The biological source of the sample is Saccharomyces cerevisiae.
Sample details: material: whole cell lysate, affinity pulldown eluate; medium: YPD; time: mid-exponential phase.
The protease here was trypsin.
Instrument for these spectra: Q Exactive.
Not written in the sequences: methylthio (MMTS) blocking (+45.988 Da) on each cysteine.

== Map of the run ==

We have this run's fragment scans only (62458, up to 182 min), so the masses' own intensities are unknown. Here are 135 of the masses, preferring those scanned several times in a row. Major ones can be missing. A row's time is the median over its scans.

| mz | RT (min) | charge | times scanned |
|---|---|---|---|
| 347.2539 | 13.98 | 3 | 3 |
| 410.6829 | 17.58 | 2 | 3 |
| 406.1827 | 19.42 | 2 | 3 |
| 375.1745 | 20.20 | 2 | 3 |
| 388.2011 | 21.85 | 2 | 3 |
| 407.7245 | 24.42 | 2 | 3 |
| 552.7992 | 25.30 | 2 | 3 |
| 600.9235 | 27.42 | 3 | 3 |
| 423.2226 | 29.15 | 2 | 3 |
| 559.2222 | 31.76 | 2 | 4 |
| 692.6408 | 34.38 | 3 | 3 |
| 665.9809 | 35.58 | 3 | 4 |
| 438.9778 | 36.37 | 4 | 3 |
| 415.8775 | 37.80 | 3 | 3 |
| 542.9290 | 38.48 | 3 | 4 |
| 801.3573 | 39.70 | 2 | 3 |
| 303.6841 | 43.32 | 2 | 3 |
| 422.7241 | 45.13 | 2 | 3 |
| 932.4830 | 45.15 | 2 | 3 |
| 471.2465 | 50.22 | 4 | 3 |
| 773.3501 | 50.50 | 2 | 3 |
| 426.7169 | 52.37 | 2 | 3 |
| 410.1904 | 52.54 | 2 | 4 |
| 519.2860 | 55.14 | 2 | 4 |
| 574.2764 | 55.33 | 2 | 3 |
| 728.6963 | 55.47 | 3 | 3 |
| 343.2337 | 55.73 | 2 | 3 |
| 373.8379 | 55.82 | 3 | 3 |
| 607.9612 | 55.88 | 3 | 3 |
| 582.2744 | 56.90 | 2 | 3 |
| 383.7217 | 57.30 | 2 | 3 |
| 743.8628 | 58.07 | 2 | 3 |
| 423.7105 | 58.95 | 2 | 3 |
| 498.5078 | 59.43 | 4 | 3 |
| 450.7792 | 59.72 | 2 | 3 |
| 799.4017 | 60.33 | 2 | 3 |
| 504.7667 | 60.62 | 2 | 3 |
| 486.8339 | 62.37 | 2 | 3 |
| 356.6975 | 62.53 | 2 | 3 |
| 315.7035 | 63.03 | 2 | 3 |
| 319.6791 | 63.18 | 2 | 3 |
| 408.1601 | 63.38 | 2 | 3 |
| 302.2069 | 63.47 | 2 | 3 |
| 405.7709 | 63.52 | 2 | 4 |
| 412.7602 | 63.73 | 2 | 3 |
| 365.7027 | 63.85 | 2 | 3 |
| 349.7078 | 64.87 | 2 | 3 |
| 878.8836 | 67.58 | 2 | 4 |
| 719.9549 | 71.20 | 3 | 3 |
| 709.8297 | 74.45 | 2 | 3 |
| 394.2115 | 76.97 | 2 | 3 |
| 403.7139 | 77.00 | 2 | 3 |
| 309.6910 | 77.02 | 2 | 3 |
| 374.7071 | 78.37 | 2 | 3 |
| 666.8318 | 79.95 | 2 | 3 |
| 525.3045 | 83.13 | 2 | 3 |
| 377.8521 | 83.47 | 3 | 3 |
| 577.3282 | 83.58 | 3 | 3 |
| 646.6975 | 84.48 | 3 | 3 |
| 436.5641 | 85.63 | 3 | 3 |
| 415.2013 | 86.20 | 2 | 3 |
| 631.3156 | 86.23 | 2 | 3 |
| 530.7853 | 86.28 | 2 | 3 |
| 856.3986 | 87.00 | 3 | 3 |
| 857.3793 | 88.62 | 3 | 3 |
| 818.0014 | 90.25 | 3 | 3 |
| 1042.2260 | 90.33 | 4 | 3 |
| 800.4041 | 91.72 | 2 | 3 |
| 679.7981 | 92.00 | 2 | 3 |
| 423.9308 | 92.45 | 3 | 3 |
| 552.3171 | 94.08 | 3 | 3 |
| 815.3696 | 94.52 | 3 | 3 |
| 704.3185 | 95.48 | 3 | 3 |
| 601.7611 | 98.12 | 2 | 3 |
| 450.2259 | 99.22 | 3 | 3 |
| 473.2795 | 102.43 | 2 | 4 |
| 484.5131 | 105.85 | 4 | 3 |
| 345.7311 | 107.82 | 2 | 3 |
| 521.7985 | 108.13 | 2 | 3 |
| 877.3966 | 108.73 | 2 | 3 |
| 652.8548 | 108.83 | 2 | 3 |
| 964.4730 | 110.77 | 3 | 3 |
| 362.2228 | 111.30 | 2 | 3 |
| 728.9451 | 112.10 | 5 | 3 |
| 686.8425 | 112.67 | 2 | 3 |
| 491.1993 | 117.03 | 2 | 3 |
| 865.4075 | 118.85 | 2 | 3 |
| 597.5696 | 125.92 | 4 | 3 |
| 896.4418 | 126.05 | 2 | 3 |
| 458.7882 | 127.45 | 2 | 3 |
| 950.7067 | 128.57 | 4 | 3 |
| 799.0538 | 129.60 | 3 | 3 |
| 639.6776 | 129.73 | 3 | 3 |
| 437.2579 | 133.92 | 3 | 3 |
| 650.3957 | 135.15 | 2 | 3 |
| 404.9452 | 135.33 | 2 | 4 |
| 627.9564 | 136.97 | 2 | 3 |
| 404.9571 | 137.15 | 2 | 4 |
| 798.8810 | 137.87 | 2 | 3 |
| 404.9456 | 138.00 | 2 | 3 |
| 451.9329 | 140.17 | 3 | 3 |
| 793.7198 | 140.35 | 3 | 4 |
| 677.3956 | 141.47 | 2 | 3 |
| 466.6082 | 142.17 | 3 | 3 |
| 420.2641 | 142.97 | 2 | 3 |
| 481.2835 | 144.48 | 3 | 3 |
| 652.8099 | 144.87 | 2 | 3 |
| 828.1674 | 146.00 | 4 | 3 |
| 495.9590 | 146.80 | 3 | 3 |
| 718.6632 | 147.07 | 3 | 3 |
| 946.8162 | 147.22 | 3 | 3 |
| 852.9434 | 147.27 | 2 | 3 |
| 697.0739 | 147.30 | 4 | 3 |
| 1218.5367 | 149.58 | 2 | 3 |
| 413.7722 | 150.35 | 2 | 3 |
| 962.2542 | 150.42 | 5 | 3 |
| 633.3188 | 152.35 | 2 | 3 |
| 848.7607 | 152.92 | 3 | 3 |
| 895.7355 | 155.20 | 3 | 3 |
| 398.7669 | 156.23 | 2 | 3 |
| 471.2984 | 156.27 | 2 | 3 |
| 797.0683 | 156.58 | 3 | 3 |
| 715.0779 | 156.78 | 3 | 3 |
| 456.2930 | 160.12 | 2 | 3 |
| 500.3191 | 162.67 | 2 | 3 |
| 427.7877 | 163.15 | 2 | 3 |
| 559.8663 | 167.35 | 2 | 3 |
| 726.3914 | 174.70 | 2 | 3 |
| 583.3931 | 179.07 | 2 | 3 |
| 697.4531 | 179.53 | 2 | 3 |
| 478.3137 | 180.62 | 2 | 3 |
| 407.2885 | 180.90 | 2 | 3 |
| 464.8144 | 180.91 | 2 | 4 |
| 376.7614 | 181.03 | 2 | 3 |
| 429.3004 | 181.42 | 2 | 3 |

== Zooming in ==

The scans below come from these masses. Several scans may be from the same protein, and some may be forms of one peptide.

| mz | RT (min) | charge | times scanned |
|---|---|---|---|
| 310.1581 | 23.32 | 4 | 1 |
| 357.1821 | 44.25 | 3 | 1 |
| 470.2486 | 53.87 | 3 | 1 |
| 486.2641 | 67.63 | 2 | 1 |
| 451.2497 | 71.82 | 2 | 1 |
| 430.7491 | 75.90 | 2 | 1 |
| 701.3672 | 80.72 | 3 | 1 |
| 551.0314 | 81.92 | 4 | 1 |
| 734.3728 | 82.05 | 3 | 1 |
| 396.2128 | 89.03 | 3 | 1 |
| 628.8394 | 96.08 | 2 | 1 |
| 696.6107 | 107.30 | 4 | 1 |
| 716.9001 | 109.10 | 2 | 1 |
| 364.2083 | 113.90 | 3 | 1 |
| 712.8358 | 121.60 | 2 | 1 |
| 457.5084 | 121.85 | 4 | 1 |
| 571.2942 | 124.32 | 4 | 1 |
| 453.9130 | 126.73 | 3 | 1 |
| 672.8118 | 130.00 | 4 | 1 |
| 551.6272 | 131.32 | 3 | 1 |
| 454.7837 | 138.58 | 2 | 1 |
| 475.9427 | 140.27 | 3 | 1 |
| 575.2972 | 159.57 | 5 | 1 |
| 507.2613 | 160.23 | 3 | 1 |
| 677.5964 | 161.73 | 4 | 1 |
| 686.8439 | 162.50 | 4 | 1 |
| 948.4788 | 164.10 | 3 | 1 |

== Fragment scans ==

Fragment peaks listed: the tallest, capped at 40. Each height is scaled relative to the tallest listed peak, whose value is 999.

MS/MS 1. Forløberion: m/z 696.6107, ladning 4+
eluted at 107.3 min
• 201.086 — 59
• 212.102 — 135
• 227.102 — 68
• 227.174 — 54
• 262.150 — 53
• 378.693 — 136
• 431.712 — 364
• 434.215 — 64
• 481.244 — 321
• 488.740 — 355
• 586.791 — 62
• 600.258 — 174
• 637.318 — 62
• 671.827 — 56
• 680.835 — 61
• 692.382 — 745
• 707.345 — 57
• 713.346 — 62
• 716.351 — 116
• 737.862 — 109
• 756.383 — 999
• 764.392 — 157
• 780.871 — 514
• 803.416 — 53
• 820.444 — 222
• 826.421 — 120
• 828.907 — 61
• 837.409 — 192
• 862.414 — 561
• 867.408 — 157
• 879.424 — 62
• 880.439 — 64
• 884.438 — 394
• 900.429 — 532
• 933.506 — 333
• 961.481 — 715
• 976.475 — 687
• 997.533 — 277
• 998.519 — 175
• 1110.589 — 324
Fragment matches:
756.383,y6
692.382,y6-CH4SO
961.481,b8
862.414,b7
780.871,b14(2+)
884.438,y7
431.712,b7(2+)
1110.589,y9
481.244,b8(2+)
997.533,y8
820.444,y7-CH4SO
837.409,b15(2+)
600.258,int PNTSAE
867.408,y7-NH3
378.693,y6(2+)
212.102,int PN
716.351,b13(2+)
227.102,int PE
434.215,y7-NH3(2+)
586.791,b10(2+)
637.318,b11(2+)
828.907,b15-NH3(2+)
680.835,b12(2+)
201.086,int AE
707.345,b13-H2O(2+)
671.827,b12-H2O(2+)
227.174,int LL
262.150,y2
Possible peptides:
#1 HNRPEVEVPNTSAELLLQPM(+15.99)HISR (confidence 99%)
Protein: Actin-related protein 2/3 complex subunit 4 (ARC19, P33204)

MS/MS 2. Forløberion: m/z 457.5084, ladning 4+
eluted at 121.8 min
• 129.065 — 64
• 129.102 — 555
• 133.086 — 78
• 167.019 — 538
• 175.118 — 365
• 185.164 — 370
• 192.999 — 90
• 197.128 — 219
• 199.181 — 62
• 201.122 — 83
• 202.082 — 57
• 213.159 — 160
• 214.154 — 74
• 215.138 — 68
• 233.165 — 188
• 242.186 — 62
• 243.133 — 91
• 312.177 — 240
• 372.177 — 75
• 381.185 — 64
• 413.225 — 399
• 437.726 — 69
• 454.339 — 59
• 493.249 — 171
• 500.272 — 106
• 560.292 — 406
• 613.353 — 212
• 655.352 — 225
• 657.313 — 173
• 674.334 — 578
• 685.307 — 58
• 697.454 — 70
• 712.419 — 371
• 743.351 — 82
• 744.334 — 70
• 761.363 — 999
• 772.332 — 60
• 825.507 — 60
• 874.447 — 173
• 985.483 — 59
Fragment matches:
761.363,y6
674.334,y5
560.292,y4
413.225,y3
712.419,b6
185.164,a2
175.118,y1
312.177,y2
657.313,y5-NH3
874.447,y7
493.249,y8-NH3(2+)
213.159,b2
500.272,int KLEE
243.133,int LE
201.122,int IS
743.351,y6-H2O
372.177,y6-H2O(2+)
744.334,y6-NH3
437.726,y7(2+)
215.138,int LE-CO
381.185,y6(2+)
242.186,int LK
825.507,b7
985.483,y8-NH3
454.339,b4
202.082,int SN
Possible peptides:
#1 VLKLEELQISNFTHR (confidence 99%)
Protein: N-terminal acetyltransferase A complex catalytic subunit ARD1 (ARD1, P07347)

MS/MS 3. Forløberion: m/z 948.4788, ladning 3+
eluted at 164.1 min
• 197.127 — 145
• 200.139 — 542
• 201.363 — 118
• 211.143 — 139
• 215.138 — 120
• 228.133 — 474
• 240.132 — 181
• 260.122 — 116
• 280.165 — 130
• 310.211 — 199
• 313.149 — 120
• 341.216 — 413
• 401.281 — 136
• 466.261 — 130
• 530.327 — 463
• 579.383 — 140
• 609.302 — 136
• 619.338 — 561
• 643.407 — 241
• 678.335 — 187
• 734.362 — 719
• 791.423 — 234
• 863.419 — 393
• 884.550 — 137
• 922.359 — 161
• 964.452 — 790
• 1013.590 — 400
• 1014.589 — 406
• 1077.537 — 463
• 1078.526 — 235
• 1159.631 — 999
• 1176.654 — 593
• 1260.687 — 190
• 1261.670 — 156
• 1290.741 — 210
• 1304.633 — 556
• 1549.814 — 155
Fragment matches:
964.452,y9
734.362,y7
619.338,y6
1304.633,b11
200.139,a2
228.133,b2
1077.537,y10
341.216,b3
197.127,int TL-H2O
215.138,int TL
Possible peptides:
#1 NLLDDTLFKDEITTFLTEN(+0.98)GSQSIK (confidence 90%)
Protein: U3 small nucleolar RNA-associated protein 20 (UTP20, P35194)

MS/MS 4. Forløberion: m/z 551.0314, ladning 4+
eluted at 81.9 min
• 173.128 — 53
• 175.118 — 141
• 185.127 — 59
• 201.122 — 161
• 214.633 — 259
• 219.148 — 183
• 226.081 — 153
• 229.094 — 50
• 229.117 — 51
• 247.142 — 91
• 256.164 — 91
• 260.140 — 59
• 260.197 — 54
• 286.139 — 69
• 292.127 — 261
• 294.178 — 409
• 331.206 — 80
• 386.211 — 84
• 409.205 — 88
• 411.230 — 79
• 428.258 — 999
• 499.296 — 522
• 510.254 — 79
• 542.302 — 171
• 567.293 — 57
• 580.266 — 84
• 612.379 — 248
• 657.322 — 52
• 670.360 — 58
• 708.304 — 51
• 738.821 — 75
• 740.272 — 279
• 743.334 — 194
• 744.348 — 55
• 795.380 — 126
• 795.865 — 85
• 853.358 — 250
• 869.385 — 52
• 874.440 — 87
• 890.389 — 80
Fragment matches:
428.258,y4
499.296,y5
214.633,y4(2+)
612.379,y6
201.122,int LD-CO
175.118,y1
874.440,y16(2+)
331.206,y3
411.230,y4-NH3
738.821,b13(2+)
286.139,int DGL
185.127,int IA
260.140,b2
229.117,int LD
Possible peptides:
#1 MKHGTYDKLDDDGLIAPGVR (confidence 90%)
Protein: DNA-directed RNA polymerase II subunit RPB2 (RPB2, P08518)

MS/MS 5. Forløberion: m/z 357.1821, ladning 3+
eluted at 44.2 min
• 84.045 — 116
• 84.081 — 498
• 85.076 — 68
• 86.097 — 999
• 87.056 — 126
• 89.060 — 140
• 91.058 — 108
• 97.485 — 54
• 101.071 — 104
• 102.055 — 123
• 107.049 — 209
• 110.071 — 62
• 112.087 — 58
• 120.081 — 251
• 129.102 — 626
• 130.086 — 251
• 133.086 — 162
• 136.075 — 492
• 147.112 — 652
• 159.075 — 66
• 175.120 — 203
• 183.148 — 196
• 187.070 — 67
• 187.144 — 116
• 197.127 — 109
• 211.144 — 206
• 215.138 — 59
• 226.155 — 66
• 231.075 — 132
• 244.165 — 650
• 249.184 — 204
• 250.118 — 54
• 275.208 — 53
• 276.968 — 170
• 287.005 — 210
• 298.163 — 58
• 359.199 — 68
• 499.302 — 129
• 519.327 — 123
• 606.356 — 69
Fragment matches:
147.112,y1
129.102,y1-H2O
84.081,immonium K-NH3
136.075,immonium Y
130.086,y1-NH3
120.081,immonium F
87.056,a1
102.055,immonium E
519.327,y4
84.045,immonium E-H2O
606.356,y5
359.199,y6-H2O(2+)
250.118,a2
275.208,y2
Possible peptides:
#1 NYGESPFKK (confidence 99%)
Protein: General amino acid permease AGP2 (AGP2, P38090)

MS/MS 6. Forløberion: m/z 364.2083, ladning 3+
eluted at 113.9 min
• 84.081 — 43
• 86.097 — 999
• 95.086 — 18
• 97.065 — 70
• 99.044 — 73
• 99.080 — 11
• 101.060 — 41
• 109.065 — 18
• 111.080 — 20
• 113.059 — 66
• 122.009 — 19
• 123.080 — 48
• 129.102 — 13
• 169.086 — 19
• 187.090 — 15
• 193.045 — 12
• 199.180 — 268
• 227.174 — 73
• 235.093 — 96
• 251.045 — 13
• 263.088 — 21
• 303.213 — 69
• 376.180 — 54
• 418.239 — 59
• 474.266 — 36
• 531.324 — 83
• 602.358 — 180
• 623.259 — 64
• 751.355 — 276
Fragment matches:
86.097,immonium L/I
751.355,y6
199.180,a2
602.358,y5
235.093,int LC-CO
531.324,y4
227.174,b2
303.213,y2
418.239,y3
376.180,y6(2+)
84.081,immonium K-NH3
263.088,int LC
129.102,y1-H2O
Possible peptides:
#1 LLLCALDRK (confidence 99%)
Protein: DNA-directed RNA polymerase II subunit RPB2 (RPB2, P08518)

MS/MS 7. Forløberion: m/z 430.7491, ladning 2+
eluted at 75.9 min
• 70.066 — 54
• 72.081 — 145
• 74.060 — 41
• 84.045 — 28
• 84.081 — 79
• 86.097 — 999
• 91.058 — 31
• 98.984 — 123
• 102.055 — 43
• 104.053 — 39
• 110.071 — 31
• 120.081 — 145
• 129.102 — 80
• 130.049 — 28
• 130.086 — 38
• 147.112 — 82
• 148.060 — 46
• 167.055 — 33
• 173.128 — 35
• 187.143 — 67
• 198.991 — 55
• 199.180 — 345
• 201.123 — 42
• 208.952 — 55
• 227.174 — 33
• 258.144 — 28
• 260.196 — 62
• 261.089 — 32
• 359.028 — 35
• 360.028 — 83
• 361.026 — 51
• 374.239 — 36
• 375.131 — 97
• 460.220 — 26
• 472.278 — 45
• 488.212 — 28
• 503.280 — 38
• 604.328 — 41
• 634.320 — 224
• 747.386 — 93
Fragment matches:
86.097,immonium L/I
199.180,a2
634.320,y5
375.131,int MEN
147.112,y1
129.102,y1-H2O
84.081,immonium K-NH3
260.196,y2
102.055,immonium E
104.053,immonium M
503.280,y4
130.086,y1-NH3
374.239,y3
227.174,b2
261.089,int ME
84.045,immonium E-H2O
488.212,int IMEN
Possible peptides:
#1 LIMENLK (confidence 65%)
#2 LLMENIK (confidence 35%)
Leucine and isoleucine cannot be told apart here.
Protein: Maintenance of mitochondrial morphology protein 1 (MMM1, P41800) (or a close relative)

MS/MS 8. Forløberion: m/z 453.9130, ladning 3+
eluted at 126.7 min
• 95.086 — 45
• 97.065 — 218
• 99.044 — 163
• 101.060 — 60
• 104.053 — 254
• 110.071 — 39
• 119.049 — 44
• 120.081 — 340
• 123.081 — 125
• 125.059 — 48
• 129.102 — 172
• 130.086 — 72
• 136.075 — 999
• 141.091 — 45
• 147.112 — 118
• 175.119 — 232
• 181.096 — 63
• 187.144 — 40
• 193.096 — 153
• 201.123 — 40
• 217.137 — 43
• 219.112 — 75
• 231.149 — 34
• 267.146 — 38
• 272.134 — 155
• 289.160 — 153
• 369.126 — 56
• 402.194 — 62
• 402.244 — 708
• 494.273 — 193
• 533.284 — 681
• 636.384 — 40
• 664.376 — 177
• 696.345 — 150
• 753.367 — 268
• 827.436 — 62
Fragment matches:
136.075,immonium Y
402.244,y3
533.284,y4
120.081,immonium F
753.367,y6
104.053,immonium M
175.119,y1
494.273,b4
664.376,b6
272.134,y2-NH3
289.160,y2
696.345,y5
219.112,int AF
827.436,b7
636.384,a6
267.146,y4(2+)
Possible peptides:
#1 KAFFLGYMINR (confidence 99%)
Protein: DNA-directed RNA polymerase II subunit RPB2 (RPB2, P08518)

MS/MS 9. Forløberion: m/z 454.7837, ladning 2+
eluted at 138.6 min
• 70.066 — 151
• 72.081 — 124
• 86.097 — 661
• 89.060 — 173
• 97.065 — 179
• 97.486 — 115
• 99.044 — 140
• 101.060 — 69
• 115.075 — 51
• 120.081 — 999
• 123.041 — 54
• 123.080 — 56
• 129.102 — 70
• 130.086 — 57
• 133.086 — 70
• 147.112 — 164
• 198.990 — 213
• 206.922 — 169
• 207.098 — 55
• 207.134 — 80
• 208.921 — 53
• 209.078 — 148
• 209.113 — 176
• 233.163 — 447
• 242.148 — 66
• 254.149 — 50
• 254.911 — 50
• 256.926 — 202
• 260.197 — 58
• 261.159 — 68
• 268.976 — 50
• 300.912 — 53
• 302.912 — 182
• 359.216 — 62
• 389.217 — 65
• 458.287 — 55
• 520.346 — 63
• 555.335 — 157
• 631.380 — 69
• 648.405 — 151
Fragment matches:
120.081,immonium F
86.097,immonium L/I
233.163,a2
147.112,y1
648.405,y5
129.102,y1-H2O
631.380,y5-NH3
261.159,b2
242.148,int LQ
389.217,b3
520.346,y4
260.197,y2
130.086,y1-NH3
Possible peptides:
#1 FLQLFLK (confidence 90%)
Protein: U3 small nucleolar RNA-associated protein 20 (UTP20, P35194) (or a close relative)

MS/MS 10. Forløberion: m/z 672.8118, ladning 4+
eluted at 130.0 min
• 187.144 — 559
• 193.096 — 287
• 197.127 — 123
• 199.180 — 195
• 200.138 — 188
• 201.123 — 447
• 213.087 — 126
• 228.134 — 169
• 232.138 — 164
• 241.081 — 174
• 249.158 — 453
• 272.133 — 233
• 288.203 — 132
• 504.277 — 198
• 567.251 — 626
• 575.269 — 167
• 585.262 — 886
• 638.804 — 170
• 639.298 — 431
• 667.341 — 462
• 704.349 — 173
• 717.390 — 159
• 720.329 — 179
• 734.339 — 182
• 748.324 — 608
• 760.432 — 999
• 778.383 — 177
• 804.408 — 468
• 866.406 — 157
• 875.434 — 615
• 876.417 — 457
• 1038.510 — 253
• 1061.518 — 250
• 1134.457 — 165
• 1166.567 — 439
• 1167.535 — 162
Fragment matches:
585.262,b5
567.251,b5-H2O
875.434,y7
748.324,b6
804.408,y6
667.341,y5
201.123,int SL
1166.567,y9
639.298,y10-NH3(2+)
1038.510,y8
272.133,b2
504.277,y4
720.329,a6
704.349,y11(2+)
638.804,y10-H2O(2+)
575.269,y9-NH3(2+)
1134.457,b9
288.203,y2
213.087,int DP
Possible peptides:
#1 RDPESYQEEFLQQYAHYESLR (confidence 99%)
Protein: Protein SDA1 (SDA1, P53313)

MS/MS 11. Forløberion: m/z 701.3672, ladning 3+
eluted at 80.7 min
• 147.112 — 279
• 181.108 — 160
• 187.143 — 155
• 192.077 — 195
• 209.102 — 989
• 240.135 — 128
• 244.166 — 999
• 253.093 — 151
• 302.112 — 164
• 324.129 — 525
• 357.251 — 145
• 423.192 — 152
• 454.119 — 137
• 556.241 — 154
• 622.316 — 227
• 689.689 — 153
Fragment matches:
244.166,y2
209.102,b2
324.129,b3
147.112,y1
181.108,a2
423.192,b4
253.093,int HD
357.251,y3
Possible peptides:
#1 AHDVGSLDKDHIEVTQLPK (confidence 90%)
Protein: Protein transport protein DSL1 (DSL1, P53847)

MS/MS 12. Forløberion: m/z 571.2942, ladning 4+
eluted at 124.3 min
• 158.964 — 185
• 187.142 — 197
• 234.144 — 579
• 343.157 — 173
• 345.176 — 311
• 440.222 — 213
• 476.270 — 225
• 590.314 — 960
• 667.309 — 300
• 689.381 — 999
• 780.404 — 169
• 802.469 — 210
Fragment matches:
689.381,y6
590.314,y5
234.144,y2
345.176,y3-H2O
667.309,b11(2+)
476.270,y4
802.469,y7
Possible peptides:
#1 VKDQVDEKEDFFLVNLESK (confidence 90%)
Protein: U3 small nucleolar RNA-associated protein 20 (UTP20, P35194)

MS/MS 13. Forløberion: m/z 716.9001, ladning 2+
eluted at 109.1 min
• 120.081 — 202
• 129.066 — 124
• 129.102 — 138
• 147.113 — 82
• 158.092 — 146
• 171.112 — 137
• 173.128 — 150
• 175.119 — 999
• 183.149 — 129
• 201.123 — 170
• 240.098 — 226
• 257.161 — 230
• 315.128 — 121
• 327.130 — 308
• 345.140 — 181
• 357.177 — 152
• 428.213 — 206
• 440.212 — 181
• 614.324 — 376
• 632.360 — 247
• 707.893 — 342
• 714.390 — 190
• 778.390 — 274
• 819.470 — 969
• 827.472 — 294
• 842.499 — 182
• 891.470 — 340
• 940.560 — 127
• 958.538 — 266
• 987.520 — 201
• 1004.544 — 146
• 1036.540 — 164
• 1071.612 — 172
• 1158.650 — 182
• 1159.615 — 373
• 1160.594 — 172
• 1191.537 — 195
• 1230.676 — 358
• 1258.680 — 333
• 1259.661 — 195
Fragment matches:
175.119,y1
819.470,y7
614.324,b5
1159.615,b10
1230.676,a11
707.893,p-H2O(2+)
1258.680,b11
327.130,b3-H2O
958.538,y8-NH3
257.161,y2-NH3
240.098,b2-H2O
987.520,b8
1158.650,y10-NH3
345.140,b3
440.212,b4-H2O
201.123,int SL
173.128,int SL-CO
158.092,y1-NH3
171.112,int AV
Possible peptides:
#1 (+42.01)-SQSLRPYLTAVR (confidence 90%)
Protein: Actin-related protein 2/3 complex subunit 4 (ARC19, P33204)

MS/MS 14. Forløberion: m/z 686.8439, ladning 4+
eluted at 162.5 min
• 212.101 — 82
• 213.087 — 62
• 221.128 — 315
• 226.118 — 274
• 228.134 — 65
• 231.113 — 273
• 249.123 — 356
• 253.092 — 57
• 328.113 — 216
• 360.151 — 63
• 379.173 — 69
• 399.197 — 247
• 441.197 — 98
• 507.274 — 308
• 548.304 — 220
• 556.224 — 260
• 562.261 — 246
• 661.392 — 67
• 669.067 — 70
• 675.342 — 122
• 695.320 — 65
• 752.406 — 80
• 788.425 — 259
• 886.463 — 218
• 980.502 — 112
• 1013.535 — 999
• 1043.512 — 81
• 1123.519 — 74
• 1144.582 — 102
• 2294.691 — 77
Fragment matches:
1013.535,y8
249.123,b2
221.128,a2
507.274,y8(2+)
226.118,int PQ
231.113,b2-H2O
788.425,y6
399.197,y3
562.261,y4
675.342,y5
752.406,int PQILYH
228.134,int VQ
695.320,b12(2+)
360.151,b3-H2O
253.092,int HD
Possible peptides:
#1 FTEFAAEIEHDVQTLPQILYHDK (confidence 90%)
Protein: U3 small nucleolar RNA-associated protein 20 (UTP20, P35194)

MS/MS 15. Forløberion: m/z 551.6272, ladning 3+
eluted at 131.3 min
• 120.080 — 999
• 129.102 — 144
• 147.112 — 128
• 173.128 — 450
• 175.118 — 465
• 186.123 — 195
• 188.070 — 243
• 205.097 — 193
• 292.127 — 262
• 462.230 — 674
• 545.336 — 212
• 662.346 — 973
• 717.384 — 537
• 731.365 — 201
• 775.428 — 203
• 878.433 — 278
Fragment matches:
120.080,immonium F
662.346,y6
462.230,y4
175.118,y1
878.433,b7
775.428,y7
731.365,b6
Possible peptides:
#1 KPYINDFLSLASER (confidence 90%)
Protein: U3 small nucleolar RNA-associated protein 20 (UTP20, P35194)

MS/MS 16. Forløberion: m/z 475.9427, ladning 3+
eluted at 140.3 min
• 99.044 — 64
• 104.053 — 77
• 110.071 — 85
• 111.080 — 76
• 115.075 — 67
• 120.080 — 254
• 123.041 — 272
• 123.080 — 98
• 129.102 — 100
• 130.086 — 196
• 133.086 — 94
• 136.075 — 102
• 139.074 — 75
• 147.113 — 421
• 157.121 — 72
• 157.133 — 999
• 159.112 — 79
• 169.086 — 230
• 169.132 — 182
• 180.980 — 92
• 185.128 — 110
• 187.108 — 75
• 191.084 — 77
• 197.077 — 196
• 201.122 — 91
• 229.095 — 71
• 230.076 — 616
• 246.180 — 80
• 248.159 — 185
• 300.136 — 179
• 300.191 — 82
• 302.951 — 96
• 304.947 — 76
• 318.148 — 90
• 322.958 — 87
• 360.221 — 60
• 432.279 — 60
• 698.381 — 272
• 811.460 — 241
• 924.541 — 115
Fragment matches:
157.133,a2
147.113,y1
698.381,y6
811.460,y7
130.086,y1-NH3
248.159,y2
300.136,int MSV-H2O
924.541,y8
185.128,b2
129.102,y1-H2O
318.148,int MSV
110.071,immonium H
300.191,int SVL
159.112,int SV-CO
104.053,immonium M
187.108,int SV
432.279,y4
Possible peptides:
#1 AIMSVLLHEALTK (confidence 99%)
Protein: U3 small nucleolar RNA-associated protein 20 (UTP20, P35194)

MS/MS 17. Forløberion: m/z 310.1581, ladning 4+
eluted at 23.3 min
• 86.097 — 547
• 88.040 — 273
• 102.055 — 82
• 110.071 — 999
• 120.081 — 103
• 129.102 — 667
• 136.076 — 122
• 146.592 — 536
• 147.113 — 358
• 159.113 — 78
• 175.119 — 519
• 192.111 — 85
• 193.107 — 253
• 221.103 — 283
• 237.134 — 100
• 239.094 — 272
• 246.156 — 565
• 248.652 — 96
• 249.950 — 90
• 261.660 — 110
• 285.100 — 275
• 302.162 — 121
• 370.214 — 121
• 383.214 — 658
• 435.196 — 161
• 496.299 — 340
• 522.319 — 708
Fragment matches:
110.071,immonium H
383.214,y3
246.156,y2
86.097,immonium L/I
175.119,y1
496.299,y4
221.103,b2-CH4SO
285.100,b2
88.040,immonium D
435.196,b4-CH4SO
370.214,y6(2+)
248.652,y4(2+)
192.111,y3(2+)
Possible peptides:
#1 HM(+15.99)VDDKIHAR (confidence 99%)
Protein: DNA-directed RNA polymerase II subunit RPB2 (RPB2, P08518)

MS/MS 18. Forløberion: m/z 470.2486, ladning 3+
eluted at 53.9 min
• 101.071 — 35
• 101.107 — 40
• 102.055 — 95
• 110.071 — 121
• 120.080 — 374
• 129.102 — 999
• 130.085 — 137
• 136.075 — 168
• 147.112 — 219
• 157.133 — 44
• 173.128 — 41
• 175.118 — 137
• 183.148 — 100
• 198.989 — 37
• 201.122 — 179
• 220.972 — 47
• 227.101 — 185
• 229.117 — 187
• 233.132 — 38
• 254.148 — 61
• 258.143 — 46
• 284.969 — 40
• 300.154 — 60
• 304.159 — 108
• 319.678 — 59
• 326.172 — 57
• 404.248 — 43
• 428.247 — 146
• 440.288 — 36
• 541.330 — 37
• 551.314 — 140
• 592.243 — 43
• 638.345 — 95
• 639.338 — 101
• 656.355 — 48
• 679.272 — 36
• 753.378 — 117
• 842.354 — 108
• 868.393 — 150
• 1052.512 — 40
Fragment matches:
129.102,y1-H2O
120.080,immonium F
147.112,y1
868.393,y7
428.247,b4
551.314,y4
130.085,y1-NH3
753.378,y6
639.338,b6-NH3
102.055,immonium E
638.345,y5
300.154,int VEA
319.678,y5(2+)
656.355,b6
258.143,y2-H2O
404.248,y3
101.107,a1
1052.512,y9
541.330,b5
Possible peptides:
#1 KVEALDDSFKEK (confidence 99%)
Protein: THO complex subunit HPR1 (HPR1, P17629)

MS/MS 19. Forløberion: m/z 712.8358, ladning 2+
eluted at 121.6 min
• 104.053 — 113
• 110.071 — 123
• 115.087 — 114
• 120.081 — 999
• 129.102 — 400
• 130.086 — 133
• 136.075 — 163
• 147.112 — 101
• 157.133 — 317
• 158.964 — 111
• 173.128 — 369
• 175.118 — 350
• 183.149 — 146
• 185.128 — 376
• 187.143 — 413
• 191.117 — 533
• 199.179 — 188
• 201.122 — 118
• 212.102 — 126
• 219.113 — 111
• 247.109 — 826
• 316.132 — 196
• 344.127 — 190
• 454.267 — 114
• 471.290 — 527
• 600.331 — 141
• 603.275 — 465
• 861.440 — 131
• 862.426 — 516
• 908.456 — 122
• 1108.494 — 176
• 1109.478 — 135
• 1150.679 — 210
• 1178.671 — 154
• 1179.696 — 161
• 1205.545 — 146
Fragment matches: no assignments
Possible peptides: no confident match

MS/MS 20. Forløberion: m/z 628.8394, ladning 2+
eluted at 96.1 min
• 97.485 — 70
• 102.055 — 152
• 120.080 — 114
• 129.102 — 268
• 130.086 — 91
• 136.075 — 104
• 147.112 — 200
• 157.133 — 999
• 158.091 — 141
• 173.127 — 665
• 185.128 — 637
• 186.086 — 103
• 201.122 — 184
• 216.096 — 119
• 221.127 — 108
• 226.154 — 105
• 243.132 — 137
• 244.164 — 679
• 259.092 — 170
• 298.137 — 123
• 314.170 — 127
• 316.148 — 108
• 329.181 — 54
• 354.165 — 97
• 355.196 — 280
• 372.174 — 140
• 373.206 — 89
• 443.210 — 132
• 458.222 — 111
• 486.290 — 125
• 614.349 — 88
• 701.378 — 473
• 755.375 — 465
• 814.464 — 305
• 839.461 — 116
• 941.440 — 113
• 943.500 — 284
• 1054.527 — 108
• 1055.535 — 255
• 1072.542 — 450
Fragment matches:
157.133,a2
244.164,y2
173.127,int LS-CO
185.128,b2
701.378,y6
1072.542,y9
814.464,y7
943.500,y8
355.196,y3-H2O
129.102,y1-H2O
147.112,y1
201.122,int LS
259.092,int EE
102.055,immonium E
372.174,int LEE
243.132,int LE
443.210,b4
314.170,b3
486.290,y4
216.096,int SQ
458.222,int ELSQ
1054.527,y9-H2O
226.154,y2-H2O
354.165,int LEE-H2O
130.086,y1-NH3
373.206,y3
614.349,y5
329.181,int LSQ
Possible peptides:
#1 ALEELSQIEPK (confidence 99%)
Protein: U3 small nucleolar RNA-associated protein 10 (UTP10, P42945)

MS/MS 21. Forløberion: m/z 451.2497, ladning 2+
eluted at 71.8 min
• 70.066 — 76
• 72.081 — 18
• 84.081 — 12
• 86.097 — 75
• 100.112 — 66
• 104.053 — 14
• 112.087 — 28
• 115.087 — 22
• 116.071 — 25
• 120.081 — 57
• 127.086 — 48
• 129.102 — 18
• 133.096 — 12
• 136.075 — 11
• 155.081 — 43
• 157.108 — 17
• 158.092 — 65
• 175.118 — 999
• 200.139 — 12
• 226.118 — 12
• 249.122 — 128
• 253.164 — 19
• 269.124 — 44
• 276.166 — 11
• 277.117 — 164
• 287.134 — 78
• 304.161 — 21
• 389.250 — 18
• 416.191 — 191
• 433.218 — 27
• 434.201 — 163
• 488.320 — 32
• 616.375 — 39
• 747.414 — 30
Fragment matches:
175.118,y1
70.066,immonium P
86.097,immonium L/I
158.092,y1-NH3
127.086,a2
155.081,b2
616.375,y5
488.320,y4
747.414,y6
112.087,immonium R-NH3
72.081,immonium V
389.250,y3
157.108,y1-H2O
104.053,immonium M
276.166,y2
Possible peptides:
#1 GPMQVLTR (confidence 99%)
Protein: DNA-directed RNA polymerase II subunit RPB2 (RPB2, P08518)

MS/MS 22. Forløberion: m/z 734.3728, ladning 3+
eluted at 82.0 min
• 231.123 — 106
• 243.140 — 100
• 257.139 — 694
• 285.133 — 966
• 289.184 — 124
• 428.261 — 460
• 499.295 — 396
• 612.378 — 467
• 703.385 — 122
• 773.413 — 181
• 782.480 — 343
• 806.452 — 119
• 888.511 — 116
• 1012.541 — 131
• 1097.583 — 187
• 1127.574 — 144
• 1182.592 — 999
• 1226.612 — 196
Same neutral mass as scan 4, in a different charge state and at about the same time. Recurring here: that scan's y4, y5 and y6.
Fragment matches:
612.378,y6
428.261,y4
499.295,y5
782.480,y8
1127.574,y11
1012.541,y10
Possible peptides:
#1 MKHGTYDKLDDDGLIAPGVR (confidence 90%)
Protein: DNA-directed RNA polymerase II subunit RPB2 (RPB2, P08518)

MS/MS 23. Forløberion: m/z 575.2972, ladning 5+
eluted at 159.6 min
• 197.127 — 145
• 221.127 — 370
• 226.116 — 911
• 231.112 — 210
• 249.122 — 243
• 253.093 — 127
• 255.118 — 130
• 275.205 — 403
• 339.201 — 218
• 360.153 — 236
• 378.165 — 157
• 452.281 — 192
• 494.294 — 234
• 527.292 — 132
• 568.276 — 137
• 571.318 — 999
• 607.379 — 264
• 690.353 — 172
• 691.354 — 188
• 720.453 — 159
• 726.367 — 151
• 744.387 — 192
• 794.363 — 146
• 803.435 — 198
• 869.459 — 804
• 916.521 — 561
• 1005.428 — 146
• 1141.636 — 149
Against scan 14, the neutral mass is about 128.10 Da heavier. Recurring here: that scan's b2. Moved by the same mass: scan 14's y3 to 527.292 (y4 here), y4 to 690.353 (y5 here), y5 to 803.435 (y6 here), y6 to 916.521 (y7 here), y8 to 1141.636 (y9 here).
Fragment matches:
571.318,y9(2+)
226.116,int PQ
916.521,y7
275.205,y2
221.127,a2
249.122,b2
360.153,b3-H2O
339.201,int LPQ
231.112,b2-H2O
803.435,y6
452.281,int LPQI
690.353,y5
378.165,b3
1141.636,y9
527.292,y4
253.093,int HD
Possible peptides:
#1 FTEFAAEIEHDVQTLPQILYHDKK (confidence 90%)
Protein: U3 small nucleolar RNA-associated protein 20 (UTP20, P35194)

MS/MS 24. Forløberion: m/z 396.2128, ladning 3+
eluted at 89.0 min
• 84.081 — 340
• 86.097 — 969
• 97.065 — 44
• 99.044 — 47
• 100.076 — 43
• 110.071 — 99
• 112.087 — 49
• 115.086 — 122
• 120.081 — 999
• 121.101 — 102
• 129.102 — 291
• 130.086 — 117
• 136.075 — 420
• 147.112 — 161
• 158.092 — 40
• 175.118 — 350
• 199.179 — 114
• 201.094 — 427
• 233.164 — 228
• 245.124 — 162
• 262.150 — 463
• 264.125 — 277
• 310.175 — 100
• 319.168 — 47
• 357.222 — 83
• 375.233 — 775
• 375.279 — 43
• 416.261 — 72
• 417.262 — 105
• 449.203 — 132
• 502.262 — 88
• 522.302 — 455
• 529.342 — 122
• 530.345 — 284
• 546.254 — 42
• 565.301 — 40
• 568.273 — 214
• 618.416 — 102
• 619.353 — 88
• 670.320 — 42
Fragment matches:
120.081,immonium F
86.097,immonium L/I
375.233,y3
262.150,y2
522.302,y4
136.075,immonium Y
175.118,y1
84.081,immonium K-NH3
568.273,b4
245.124,y2-NH3
619.353,y5
357.222,y3-H2O
112.087,immonium R-NH3
158.092,y1-NH3
Possible peptides:
#1 FKEYPFISR (confidence 99%)
Protein: Maintenance of mitochondrial morphology protein 1 (MMM1, P41800)

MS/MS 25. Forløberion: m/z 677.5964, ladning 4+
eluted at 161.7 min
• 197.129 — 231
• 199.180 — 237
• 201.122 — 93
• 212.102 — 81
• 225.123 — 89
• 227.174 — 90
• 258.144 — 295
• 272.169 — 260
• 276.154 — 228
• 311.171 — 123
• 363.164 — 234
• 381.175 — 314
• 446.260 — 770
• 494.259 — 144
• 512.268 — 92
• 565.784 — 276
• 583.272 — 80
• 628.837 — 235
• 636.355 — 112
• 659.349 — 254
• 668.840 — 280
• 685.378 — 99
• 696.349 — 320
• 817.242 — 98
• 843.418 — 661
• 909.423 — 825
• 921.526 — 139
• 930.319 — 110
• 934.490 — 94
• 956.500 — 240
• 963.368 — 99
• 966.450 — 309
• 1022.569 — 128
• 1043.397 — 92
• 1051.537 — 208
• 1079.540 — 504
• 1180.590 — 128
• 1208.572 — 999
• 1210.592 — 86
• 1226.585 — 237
Fragment matches:
272.169,y2
628.837,y11(2+)
921.526,y8
1022.569,y9
636.355,y5
685.378,y12(2+)
963.368,b8
Possible peptides:
#1 GNEKEEM(+15.99)EFLLLSFTTALQHVPR picked at isotope +2 (confidence 90%)
Protein: U3 small nucleolar RNA-associated protein 10 (UTP10, P42945)

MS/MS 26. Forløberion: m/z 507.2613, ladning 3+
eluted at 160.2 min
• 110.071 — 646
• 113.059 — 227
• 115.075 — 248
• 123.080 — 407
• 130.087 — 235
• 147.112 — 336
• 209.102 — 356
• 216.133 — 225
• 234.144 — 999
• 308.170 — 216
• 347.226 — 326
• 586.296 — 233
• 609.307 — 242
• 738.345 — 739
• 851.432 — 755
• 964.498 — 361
Fragment matches:
234.144,y2
851.432,y7
738.345,y6
110.071,immonium H
209.102,int AH
147.112,y1
347.226,y3
609.307,y5
130.087,y1-NH3
216.133,y2-H2O
308.170,int VAH
Possible peptides:
#1 M(+15.99)TVAHLIECLLSK (confidence 99%)
Protein: DNA-directed RNA polymerase II subunit RPB2 (RPB2, P08518)

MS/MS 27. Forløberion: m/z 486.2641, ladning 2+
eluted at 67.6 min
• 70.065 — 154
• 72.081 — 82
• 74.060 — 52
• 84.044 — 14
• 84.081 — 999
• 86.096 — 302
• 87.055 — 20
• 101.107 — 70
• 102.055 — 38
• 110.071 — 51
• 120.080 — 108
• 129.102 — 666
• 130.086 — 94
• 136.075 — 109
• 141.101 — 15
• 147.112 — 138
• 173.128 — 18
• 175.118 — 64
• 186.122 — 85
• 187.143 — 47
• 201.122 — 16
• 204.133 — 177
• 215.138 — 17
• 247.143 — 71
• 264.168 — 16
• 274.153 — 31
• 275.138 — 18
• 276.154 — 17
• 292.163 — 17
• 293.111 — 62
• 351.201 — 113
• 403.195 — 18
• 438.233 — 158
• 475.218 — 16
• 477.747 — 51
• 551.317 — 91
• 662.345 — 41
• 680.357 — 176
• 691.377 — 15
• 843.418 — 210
Fragment matches:
84.081,immonium K-NH3
129.102,y1-H2O
86.096,immonium L/I
843.418,y7
204.133,y2
680.357,y6
438.233,y4
147.112,y1
351.201,y3
136.075,immonium Y
120.080,immonium F
130.086,y1-NH3
551.317,y5
186.122,y2-H2O
101.107,a1
293.111,int YE
477.747,p-NH3(2+)
662.345,y6-H2O
102.055,immonium E
274.153,b2-H2O
173.128,int IS-CO
403.195,b3-H2O
275.138,b2-NH3
292.163,b2
264.168,a2
201.122,int IS
84.044,immonium E-H2O
Possible peptides:
#1 KYEISFGK (confidence 99%)
Protein: DNA-directed RNA polymerase II subunit RPB2 (RPB2, P08518)

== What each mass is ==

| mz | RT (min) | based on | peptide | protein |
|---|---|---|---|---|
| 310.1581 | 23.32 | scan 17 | HM(+15.99)VDDKIHAR | RPB2 |
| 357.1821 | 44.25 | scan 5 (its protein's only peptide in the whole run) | NYGESPFKK | AGP2 (rests on one peptide) |
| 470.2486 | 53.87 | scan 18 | KVEALDDSFKEK | HPR1 |
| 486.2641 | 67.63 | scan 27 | KYEISFGK | RPB2 |
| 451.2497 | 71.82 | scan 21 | GPMQVLTR | RPB2 |
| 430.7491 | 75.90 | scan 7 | LIMENLK (I or L uncertain) | MMM1 (or a close relative) |
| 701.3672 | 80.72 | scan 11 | AHDVGSLDKDHIEVTQLPK | DSL1 |
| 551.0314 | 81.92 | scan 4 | MKHGTYDKLDDDGLIAPGVR | RPB2 |
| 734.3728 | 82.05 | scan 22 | MKHGTYDKLDDDGLIAPGVR | RPB2 |
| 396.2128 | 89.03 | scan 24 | FKEYPFISR | MMM1 |
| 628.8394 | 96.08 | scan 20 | ALEELSQIEPK | UTP10 |
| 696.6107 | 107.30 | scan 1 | HNRPEVEVPNTSAELLLQPM(+15.99)HISR | ARC19 |
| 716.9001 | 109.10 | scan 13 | (+42.01)-SQSLRPYLTAVR | ARC19 |
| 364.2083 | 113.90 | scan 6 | LLLCALDRK | RPB2 |
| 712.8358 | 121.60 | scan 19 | not assigned | - |
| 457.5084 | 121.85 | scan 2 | VLKLEELQISNFTHR | ARD1 |
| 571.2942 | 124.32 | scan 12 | VKDQVDEKEDFFLVNLESK | UTP20 |
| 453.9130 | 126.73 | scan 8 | KAFFLGYMINR | RPB2 |
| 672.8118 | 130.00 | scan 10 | RDPESYQEEFLQQYAHYESLR | SDA1 |
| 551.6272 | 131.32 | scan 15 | KPYINDFLSLASER | UTP20 |
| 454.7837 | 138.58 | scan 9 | FLQLFLK | UTP20 (or a close relative) |
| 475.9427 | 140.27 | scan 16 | AIMSVLLHEALTK | UTP20 |
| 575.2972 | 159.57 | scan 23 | FTEFAAEIEHDVQTLPQILYHDKK | UTP20 |
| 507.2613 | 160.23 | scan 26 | M(+15.99)TVAHLIECLLSK | RPB2 |
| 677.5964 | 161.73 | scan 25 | GNEKEEM(+15.99)EFLLLSFTTALQHVPR picked at isotope +2 | UTP10 |
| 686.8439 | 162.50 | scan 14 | FTEFAAEIEHDVQTLPQILYHDK | UTP20 |
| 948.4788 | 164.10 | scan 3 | NLLDDTLFKDEITTFLTEN(+0.98)GSQSIK | UTP20 |

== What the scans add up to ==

- Scans 1 and 13: 2 peptides of Actin-related protein 2/3 complex subunit 4 (ARC19, P33204). These scans cover residues 2-13 and 33-56 of its 171 residues.
- Scans 3, 9, 12, 14, 15, 16 and 23: 7 peptides of U3 small nucleolar RNA-associated protein 20 (UTP20, P35194). These scans cover residues 63-86, 253-265, 416-422, 890-914, 958-971 and 1835-1853 of its 2493 residues. 1 of the peptides could also come from a close relative.
- Scans 4, 6, 8, 17, 21, 22, 26 and 27: 7 peptides of DNA-directed RNA polymerase II subunit RPB2 (RPB2, P08518). These scans cover residues 87-94, 374-393, 885-904, 1021-1033, 1097-1106 and 1109-1116 of its 1224 residues.
- Scans 7 and 24: 2 peptides of Maintenance of mitochondrial morphology protein 1 (MMM1, P41800). These scans cover residues 32-38 and 142-150 of its 426 residues. 1 of the peptides could also come from a close relative.
- Scans 20 and 25: 2 peptides of U3 small nucleolar RNA-associated protein 10 (UTP10, P42945). These scans cover residues 55-65 and 1000-1022 of its 1769 residues.